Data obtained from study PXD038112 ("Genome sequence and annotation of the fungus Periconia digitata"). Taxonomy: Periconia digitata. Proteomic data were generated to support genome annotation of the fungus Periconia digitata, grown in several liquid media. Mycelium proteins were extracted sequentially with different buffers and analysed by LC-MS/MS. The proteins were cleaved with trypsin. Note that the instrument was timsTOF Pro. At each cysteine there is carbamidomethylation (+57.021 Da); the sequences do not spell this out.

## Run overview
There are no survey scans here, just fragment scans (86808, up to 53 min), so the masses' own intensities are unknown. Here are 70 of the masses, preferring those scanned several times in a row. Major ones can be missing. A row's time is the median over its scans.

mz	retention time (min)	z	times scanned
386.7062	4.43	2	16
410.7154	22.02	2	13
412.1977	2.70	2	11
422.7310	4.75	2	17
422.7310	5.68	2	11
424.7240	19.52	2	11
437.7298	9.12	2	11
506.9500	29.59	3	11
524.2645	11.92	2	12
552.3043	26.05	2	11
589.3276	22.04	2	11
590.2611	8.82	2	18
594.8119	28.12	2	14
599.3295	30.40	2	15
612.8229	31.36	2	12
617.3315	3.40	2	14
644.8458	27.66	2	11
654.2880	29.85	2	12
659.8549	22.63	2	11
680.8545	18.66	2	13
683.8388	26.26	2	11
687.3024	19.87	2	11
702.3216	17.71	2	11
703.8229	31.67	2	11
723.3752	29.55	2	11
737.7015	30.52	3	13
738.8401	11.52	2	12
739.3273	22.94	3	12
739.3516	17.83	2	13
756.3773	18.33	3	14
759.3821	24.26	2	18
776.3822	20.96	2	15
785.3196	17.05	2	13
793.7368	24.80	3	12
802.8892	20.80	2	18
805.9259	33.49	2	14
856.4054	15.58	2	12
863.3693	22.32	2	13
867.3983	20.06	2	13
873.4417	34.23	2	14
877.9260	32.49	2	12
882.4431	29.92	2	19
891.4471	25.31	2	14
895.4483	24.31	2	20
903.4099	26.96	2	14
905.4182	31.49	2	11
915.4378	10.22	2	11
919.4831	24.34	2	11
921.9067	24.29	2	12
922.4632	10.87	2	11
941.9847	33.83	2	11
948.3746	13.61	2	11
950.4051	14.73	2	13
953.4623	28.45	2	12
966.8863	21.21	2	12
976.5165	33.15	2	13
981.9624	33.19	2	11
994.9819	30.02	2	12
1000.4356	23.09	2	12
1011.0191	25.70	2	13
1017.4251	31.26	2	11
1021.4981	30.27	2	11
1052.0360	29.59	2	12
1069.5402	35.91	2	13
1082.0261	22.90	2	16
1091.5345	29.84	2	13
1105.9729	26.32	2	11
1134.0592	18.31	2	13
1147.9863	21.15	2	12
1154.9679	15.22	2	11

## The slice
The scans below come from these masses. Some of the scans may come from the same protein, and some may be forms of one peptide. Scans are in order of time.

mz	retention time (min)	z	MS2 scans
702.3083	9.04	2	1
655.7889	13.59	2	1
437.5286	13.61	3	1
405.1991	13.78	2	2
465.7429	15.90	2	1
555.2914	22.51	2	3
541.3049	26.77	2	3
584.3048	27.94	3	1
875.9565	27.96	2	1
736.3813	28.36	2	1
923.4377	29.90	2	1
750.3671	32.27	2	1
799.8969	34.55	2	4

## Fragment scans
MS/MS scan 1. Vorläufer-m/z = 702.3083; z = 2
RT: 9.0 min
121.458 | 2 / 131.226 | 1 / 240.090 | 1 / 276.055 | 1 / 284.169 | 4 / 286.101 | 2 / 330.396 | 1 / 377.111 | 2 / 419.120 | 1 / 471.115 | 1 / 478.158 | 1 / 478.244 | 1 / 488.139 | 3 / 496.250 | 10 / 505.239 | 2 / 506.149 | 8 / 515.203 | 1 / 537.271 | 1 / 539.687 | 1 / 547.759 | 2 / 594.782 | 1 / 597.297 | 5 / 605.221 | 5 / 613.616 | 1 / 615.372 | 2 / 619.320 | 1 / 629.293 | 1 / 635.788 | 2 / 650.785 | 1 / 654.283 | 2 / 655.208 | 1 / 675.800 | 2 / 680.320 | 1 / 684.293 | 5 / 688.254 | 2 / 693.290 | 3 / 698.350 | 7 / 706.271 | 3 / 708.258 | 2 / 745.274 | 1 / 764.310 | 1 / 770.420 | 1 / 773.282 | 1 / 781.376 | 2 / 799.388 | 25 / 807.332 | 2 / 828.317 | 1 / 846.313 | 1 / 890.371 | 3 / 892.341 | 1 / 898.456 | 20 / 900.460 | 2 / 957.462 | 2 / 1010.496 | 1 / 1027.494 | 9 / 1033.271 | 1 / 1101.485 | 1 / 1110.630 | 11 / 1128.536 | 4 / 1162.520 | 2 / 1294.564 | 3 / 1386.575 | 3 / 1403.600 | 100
Leading candidate: DCTEVTTTPDHK
Est. probability: 99%
Fragment assignments: 1403.600 -> p, 799.388 -> y7, 898.456 -> y8, 496.250 -> y4, 1027.494 -> y9, 506.149 -> b4, 698.350 -> y6, 597.297 -> y5, 605.221 -> b5, 1128.536 -> y10, 284.169 -> y2, 706.271 -> b6, 488.139 -> b4-H2O, 693.290 -> p-H2O²⁺, 890.371 -> b8-H2O, 688.254 -> b6-H2O, 807.332 -> b7, 635.788 -> y11-H2O²⁺, 781.376 -> y7-H2O, 377.111 -> b3, 1010.496 -> y9-NH3, 478.158 -> a4, 478.244 -> y4-H2O

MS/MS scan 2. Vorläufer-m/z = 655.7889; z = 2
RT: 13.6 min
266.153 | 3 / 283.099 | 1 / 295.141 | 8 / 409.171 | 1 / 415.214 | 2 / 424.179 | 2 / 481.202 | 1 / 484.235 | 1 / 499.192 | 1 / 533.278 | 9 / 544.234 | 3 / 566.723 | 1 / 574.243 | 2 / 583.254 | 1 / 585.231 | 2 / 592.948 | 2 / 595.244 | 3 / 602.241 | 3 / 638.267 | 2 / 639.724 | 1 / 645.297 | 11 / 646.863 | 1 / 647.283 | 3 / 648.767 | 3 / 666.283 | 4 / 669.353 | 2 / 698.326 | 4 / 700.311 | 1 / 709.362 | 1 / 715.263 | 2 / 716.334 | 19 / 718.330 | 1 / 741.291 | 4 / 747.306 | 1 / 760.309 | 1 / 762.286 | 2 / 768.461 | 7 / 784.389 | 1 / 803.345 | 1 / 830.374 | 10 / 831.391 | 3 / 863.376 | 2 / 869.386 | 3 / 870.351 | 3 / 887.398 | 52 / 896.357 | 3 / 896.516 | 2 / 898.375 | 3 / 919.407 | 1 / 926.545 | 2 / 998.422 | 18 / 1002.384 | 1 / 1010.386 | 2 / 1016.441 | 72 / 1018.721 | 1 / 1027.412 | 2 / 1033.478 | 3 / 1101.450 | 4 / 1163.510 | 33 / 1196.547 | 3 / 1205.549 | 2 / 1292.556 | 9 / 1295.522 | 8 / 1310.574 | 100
Leading candidate: FFEGNATEMHK
Est. probability: 99%
Fragment assignments: 1310.574 -> p, 1016.441 -> y9, 887.398 -> y8, 1163.510 -> y10, 716.334 -> y6, 998.422 -> y9-H2O, 645.297 -> y5, 830.374 -> y7, 295.141 -> b2, 666.283 -> b6, 698.326 -> y6-H2O, 647.283 -> p-NH3²⁺, 595.244 -> b5, 869.386 -> y8-H2O, 1027.412 -> b9, 415.214 -> y3, 1010.386 -> b9-NH3, 424.179 -> b3, 499.192 -> internal TEMH, 481.202 -> b4

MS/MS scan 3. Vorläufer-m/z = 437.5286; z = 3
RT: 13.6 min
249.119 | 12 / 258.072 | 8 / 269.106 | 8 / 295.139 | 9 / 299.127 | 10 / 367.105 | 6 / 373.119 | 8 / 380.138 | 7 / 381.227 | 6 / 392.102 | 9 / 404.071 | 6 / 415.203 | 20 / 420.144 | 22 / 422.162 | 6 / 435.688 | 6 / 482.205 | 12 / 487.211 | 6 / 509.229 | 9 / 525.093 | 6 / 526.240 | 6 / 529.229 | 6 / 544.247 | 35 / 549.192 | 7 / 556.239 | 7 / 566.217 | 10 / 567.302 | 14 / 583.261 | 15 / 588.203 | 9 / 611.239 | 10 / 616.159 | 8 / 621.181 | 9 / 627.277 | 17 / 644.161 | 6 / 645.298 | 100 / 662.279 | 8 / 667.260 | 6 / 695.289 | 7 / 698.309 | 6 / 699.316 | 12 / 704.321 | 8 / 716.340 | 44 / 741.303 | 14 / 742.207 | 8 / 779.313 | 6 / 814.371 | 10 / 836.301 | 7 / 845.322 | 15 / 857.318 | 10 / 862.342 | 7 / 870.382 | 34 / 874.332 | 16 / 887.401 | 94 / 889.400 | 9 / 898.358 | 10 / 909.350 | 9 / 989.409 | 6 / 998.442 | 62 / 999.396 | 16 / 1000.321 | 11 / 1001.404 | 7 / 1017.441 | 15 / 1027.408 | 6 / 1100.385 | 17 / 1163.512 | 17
Same neutral mass as scan 2, at another charge and at about the same time. Recurring here: that scan's b2, b9, y3, y5, y6, y8 and y10.
Leading candidate: FFEGNATEMHK
Est. probability: 99%
Fragment assignments: 645.298 -> y5, 887.401 -> y8, 998.442 -> y9-H2O, 716.340 -> y6, 544.247 -> y4, 870.382 -> y8-NH3, 415.203 -> y3, 1163.512 -> y10, 627.277 -> y5-H2O, 999.396 -> y9-NH3, 699.316 -> y6-NH3, 295.139 -> b2, 269.106 -> internal MH, 526.240 -> y4-H2O, 435.688 -> y8-NH3²⁺, 1027.408 -> b9

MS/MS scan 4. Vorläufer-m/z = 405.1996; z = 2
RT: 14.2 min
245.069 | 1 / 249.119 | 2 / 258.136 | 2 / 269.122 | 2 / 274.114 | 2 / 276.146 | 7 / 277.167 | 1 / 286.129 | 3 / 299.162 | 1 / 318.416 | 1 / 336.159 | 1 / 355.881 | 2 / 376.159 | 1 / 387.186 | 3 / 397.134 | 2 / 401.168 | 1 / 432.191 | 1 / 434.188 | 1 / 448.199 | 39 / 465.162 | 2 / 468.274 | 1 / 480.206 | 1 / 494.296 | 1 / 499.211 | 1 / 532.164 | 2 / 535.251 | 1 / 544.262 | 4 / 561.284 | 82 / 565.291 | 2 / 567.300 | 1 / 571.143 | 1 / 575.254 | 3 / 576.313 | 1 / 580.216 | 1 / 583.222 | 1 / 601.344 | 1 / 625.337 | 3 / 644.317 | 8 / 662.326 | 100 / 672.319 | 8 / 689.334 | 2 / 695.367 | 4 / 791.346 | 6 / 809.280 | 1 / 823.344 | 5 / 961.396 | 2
Leading candidate: FTIGDEK
Est. probability: 55%
Could also be: none of these (prob. 45%)
Fragment assignments: 662.326 -> y6, 561.284 -> y5, 448.199 -> y4, 644.317 -> y6-H2O, 544.262 -> y5-NH3, 387.186 -> internal TIGD, 249.119 -> b2

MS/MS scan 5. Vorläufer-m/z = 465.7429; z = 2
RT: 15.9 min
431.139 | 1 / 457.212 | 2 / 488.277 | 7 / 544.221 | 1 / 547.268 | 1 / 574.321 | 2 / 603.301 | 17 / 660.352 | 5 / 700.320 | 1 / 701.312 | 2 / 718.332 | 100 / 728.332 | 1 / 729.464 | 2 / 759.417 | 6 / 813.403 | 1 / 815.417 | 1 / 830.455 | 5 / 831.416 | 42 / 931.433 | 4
Leading candidate: VLDDEAIR
Est. probability: 99%
Fragment assignments: 718.332 -> y6, 831.416 -> y7, 603.301 -> y5, 488.277 -> y4, 701.312 -> y6-NH3, 700.320 -> y6-H2O, 813.403 -> y7-H2O, 431.139 -> internal DDEA

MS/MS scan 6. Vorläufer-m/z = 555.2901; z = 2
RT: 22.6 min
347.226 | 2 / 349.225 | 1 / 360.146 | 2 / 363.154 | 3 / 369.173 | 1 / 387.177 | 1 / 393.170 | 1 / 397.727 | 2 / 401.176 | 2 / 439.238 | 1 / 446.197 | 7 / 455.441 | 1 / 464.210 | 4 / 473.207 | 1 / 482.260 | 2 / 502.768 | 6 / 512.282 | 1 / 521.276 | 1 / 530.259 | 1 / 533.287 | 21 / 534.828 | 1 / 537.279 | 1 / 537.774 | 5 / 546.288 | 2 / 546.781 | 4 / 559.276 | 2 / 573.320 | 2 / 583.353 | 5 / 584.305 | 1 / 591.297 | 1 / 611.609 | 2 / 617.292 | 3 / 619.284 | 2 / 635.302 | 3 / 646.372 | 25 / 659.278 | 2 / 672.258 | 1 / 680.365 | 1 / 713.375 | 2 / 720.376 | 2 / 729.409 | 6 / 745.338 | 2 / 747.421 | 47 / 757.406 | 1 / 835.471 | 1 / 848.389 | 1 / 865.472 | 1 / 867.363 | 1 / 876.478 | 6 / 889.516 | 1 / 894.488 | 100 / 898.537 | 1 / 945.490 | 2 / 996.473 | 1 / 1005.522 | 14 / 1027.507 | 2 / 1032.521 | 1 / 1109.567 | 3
Leading candidate: SQFTIGESIK
Est. probability: 99%
Fragment assignments: 894.488 -> y8, 747.421 -> y7, 646.372 -> y6, 533.287 -> y5, 1005.522 -> y9-NH3, 446.197 -> b4-H2O, 502.768 -> y9-H2O²⁺, 729.409 -> y7-H2O, 876.478 -> y8-H2O, 464.210 -> b4, 546.781 -> p-NH3²⁺, 617.292 -> b6-NH3, 546.288 -> p-H2O²⁺, 347.226 -> y3, 745.338 -> b7-H2O, 439.238 -> y8-NH3²⁺

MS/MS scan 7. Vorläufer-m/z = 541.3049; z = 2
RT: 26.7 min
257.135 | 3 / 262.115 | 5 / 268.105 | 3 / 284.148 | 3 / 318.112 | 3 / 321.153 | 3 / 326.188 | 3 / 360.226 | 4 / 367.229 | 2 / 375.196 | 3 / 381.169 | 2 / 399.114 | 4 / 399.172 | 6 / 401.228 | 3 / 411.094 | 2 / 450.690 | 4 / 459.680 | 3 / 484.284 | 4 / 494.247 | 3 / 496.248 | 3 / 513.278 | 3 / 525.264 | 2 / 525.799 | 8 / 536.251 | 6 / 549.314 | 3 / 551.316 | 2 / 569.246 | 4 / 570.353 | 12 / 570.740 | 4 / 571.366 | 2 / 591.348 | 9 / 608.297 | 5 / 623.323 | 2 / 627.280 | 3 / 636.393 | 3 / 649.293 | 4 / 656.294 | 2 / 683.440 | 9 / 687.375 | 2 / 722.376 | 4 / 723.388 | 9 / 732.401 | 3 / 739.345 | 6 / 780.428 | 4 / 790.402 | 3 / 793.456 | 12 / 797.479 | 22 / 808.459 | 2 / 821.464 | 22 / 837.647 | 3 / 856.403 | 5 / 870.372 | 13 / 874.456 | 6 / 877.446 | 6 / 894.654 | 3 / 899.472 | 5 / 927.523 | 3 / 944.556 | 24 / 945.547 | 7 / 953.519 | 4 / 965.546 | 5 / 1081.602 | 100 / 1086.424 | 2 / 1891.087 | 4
Leading candidate: HFNLPIVGGK
Est. probability: 99%
Fragment assignments: 1081.602 -> p, 944.556 -> y9, 797.479 -> y8, 821.464 -> b7, 570.353 -> y6, 683.440 -> y7, 399.172 -> b3, 360.226 -> y4, 257.135 -> a2, 494.247 -> b4-H2O, 927.523 -> y9-NH3, 381.169 -> b3-H2O, 367.229 -> internal PIVG

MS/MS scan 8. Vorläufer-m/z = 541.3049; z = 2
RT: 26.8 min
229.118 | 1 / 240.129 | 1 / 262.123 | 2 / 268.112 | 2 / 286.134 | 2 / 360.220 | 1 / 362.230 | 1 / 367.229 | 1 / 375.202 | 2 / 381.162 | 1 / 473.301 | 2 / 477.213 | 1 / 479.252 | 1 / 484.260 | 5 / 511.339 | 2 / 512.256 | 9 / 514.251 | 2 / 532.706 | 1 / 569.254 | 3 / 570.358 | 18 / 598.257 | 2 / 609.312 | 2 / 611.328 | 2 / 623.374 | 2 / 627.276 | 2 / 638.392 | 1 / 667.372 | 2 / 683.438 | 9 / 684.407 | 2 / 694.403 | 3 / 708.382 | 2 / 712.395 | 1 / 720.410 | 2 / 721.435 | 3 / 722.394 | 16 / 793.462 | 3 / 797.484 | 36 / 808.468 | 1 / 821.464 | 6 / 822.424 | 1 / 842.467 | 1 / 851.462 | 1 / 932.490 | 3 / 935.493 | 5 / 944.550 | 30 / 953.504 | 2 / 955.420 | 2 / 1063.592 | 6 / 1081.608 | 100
Same precursor as scan 7 and at about the same time. The peaks in common include scan 7's b7, y4, y6, y7, y8 and y9.
Leading candidate: HFNLPIVGGK
Est. probability: 99%
Fragment assignments: 1081.608 -> p, 797.484 -> y8, 944.550 -> y9, 570.358 -> y6, 722.394 -> b6, 512.256 -> b4, 683.438 -> y7, 821.464 -> b7, 484.260 -> a4, 935.493 -> b9, 694.403 -> a6, 793.462 -> a7, 609.312 -> b5, 473.301 -> y5, 375.202 -> internal FNL, 360.220 -> y4, 367.229 -> internal PIVG, 381.162 -> b3-H2O

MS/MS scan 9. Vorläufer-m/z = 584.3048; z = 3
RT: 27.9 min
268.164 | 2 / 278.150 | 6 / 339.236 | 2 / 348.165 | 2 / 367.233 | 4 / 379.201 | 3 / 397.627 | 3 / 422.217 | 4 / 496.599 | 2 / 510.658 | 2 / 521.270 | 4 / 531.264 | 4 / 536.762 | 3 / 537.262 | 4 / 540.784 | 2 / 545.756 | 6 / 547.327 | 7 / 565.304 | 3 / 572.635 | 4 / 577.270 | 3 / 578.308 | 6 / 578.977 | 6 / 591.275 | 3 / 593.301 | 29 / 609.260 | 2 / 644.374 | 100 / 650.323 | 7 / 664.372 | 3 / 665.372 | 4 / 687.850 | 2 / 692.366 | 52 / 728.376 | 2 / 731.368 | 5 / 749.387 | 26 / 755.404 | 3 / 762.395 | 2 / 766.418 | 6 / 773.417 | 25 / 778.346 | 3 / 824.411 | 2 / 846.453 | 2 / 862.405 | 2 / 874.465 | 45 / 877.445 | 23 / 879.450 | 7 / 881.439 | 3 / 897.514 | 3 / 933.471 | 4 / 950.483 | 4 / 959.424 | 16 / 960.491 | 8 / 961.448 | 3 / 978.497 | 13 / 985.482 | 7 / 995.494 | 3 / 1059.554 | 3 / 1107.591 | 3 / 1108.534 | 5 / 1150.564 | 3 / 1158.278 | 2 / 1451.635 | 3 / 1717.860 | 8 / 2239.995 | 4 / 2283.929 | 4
Leading candidate: NIHDLVGQTEPVAVMK
Est. probability: 99%
Fragment assignments: 644.374 -> y6, 692.366 -> b6, 874.465 -> y8, 593.301 -> b5, 749.387 -> b7, 773.417 -> y7, 877.445 -> b8, 978.497 -> b9, 960.491 -> b9-H2O, 547.327 -> y5, 985.482 -> y9-NH3, 278.150 -> y2, 578.308 -> p-H2O³⁺, 545.756 -> b10-NH3²⁺, 731.368 -> b7-H2O, 521.270 -> y10-H2O²⁺, 367.233 -> internal PVAV, 565.304 -> a5, 755.404 -> y7-H2O, 1059.554 -> y10, 664.372 -> a6, 762.395 -> y14²⁺, 268.164 -> internal PVA, 687.850 -> b13²⁺, 348.165 -> b3-NH3, 728.376 -> b14-H2O²⁺

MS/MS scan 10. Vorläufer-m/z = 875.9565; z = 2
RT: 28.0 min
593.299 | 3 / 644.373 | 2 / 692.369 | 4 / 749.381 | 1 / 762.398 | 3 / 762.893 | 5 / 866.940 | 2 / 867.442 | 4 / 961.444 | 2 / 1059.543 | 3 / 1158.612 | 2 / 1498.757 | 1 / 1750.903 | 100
Same neutral mass as scan 9, at another charge and at about the same time. The peaks in common include that scan's b5, b6, b7, y6, y10 and y14²⁺.
Leading candidate: NIHDLVGQTEPVAVMK
Est. probability: 90%
Fragment assignments: 1750.903 -> p, 692.369 -> b6, 867.442 -> p-NH3²⁺, 593.299 -> b5, 762.398 -> y14²⁺, 1059.543 -> y10, 644.373 -> y6, 866.940 -> p-H2O²⁺, 1158.612 -> y11, 749.381 -> b7

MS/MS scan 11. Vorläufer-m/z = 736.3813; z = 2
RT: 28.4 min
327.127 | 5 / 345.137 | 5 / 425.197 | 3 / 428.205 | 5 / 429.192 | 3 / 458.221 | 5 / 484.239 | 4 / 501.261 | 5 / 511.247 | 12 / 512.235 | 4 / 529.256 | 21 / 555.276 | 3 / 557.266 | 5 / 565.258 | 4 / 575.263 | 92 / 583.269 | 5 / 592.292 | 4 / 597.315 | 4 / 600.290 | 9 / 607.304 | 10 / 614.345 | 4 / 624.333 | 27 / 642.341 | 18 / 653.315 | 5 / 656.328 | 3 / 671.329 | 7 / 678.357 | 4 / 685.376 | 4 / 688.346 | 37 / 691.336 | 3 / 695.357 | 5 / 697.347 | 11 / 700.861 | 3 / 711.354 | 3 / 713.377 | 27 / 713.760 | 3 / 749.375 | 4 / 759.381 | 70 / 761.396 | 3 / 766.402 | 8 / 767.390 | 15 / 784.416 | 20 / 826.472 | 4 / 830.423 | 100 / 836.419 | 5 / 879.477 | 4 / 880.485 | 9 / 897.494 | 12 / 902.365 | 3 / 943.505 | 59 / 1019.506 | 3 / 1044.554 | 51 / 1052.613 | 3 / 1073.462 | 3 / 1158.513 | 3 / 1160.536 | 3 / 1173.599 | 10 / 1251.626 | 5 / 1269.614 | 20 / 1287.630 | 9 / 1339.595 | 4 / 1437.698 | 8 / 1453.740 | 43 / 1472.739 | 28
Leading candidate: ALNETLAALPDDTK
Est. probability: 99%
Fragment assignments: 830.423 -> y8, 575.263 -> y5, 759.381 -> y7, 943.505 -> y9, 1044.554 -> y10, 688.346 -> y6, 713.377 -> b7, 624.333 -> b6-H2O, 529.256 -> b5, 784.416 -> b8, 1269.614 -> y12-H2O, 642.341 -> b6, 767.390 -> b8-NH3, 897.494 -> b9, 511.247 -> b5-H2O, 1173.599 -> y11, 880.485 -> b9-NH3, 1287.630 -> y12, 766.402 -> b8-H2O, 671.329 -> y6-NH3, 428.205 -> b4, 458.221 -> internal LNET, 327.127 -> internal NET-H2O, 695.357 -> b7-H2O, 501.261 -> a5, 345.137 -> internal NET, 512.235 -> b5-NH3, 614.345 -> a6, 879.477 -> b9-H2O, 700.861 -> y13²⁺

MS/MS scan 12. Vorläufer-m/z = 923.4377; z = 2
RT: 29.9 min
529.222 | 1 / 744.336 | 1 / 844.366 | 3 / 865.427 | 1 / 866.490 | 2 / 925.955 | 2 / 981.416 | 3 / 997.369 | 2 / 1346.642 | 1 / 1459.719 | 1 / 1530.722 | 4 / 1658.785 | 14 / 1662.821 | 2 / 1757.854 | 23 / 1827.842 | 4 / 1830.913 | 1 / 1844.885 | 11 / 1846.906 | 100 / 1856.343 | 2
Leading candidate: not identified

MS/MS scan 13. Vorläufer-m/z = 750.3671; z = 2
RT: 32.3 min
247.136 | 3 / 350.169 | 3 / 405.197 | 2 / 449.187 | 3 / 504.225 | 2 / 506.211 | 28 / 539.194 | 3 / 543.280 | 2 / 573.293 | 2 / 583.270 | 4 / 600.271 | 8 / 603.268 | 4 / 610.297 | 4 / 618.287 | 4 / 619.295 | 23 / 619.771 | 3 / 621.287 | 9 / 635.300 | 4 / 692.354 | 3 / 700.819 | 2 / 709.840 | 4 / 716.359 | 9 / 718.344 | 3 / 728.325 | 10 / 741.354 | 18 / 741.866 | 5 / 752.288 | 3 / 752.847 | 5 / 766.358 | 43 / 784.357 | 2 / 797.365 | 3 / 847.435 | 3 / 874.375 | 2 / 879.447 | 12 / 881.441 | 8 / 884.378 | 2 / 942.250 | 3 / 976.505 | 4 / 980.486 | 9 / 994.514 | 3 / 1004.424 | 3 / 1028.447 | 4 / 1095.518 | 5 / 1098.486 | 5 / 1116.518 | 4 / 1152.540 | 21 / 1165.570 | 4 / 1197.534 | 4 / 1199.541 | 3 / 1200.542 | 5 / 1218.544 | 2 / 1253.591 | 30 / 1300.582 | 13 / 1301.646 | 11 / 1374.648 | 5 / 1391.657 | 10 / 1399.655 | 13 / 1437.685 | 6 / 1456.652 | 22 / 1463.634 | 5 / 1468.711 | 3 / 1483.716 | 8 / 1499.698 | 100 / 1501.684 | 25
Leading candidate: VFTGDTLFIGGCGR
Est. probability: 99%
Fragment assignments: 766.358 -> y7, 1253.591 -> y12, 506.211 -> y5, 619.295 -> y6, 1152.540 -> y11, 741.354 -> p-H2O²⁺, 879.447 -> y8, 980.486 -> y9, 621.287 -> b6, 716.359 -> b7-H2O, 881.441 -> b8, 741.866 -> p-NH3²⁺, 1095.518 -> y10, 976.505 -> b9-H2O, 618.287 -> y12-H2O²⁺, 603.268 -> b6-H2O, 994.514 -> b9, 449.187 -> y4, 700.819 -> y13²⁺

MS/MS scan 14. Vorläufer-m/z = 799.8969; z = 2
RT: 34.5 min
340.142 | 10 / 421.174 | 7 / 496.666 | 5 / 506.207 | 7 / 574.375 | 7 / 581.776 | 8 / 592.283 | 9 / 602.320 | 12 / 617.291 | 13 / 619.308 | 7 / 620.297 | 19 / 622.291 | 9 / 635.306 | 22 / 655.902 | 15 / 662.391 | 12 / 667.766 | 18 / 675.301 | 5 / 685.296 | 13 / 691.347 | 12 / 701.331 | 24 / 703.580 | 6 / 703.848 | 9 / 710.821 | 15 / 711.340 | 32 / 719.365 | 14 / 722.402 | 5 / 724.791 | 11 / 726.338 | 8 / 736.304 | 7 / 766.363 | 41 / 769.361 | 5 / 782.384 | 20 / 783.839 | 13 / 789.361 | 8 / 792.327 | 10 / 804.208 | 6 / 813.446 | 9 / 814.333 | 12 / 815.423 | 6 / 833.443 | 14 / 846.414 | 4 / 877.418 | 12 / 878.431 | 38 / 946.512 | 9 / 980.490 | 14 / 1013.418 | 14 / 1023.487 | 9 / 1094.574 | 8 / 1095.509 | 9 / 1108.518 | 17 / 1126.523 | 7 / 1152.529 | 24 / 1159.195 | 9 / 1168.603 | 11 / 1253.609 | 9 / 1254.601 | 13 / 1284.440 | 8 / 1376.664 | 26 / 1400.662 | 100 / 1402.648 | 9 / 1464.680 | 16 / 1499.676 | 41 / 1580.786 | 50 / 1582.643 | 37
Against scan 13, the neutral mass is about 99.06 Da heavier. The peaks in common include scan 13's y5, y7, y10, y11 and y12. Shifted by that mass: that scan's b8 to 980.490 (b9 here).
Leading candidate: VVFTGDTLFIGGCGR
Est. probability: 99%
Fragment assignments: 1400.662 -> y13, 766.363 -> y7, 1152.529 -> y11, 980.490 -> b9, 833.443 -> b8, 1095.509 -> y10, 1253.609 -> y12, 506.207 -> y5, 619.308 -> b6, 815.423 -> b8-H2O

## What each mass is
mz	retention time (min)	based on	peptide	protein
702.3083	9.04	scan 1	DCTEVTTTPDHK	hydroxyacylglutathione hydrolase (A0A9W4XRM1)
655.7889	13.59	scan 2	FFEGNATEMHK	hydroxyacylglutathione hydrolase (A0A9W4XRM1)
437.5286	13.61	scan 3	FFEGNATEMHK	hydroxyacylglutathione hydrolase (A0A9W4XRM1)
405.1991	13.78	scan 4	FTIGDEK (uncertain)	hydroxyacylglutathione hydrolase (A0A9W4XRM1), if the peptide is right
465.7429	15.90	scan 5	VLDDEAIR	hydroxyacylglutathione hydrolase (A0A9W4XRM1)
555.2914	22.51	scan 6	SQFTIGESIK	hydroxyacylglutathione hydrolase (A0A9W4XRM1)
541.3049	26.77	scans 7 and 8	HFNLPIVGGK	hydroxyacylglutathione hydrolase (A0A9W4XRM1)
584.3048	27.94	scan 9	NIHDLVGQTEPVAVMK	hydroxyacylglutathione hydrolase (A0A9W4XRM1)
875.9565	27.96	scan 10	NIHDLVGQTEPVAVMK	hydroxyacylglutathione hydrolase (A0A9W4XRM1)
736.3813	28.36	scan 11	ALNETLAALPDDTK	hydroxyacylglutathione hydrolase (A0A9W4XRM1)
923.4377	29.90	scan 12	unassigned	-
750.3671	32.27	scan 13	VFTGDTLFIGGCGR	hydroxyacylglutathione hydrolase (A0A9W4XRM1)
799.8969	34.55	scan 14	VVFTGDTLFIGGCGR	hydroxyacylglutathione hydrolase (A0A9W4XRM1)

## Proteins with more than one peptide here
- Scans 1, 2, 3, 5, 6, 7, 8, 9, 10, 11, 13 and 14: 9 peptides of hydroxyacylglutathione hydrolase (PDIGIT_LOCUS14263, A0A9W4XRM1). These scans cover residues 129-160, 185-224, 242-249 and 283-298 of its 307 residues. Scan 4 may belong here too.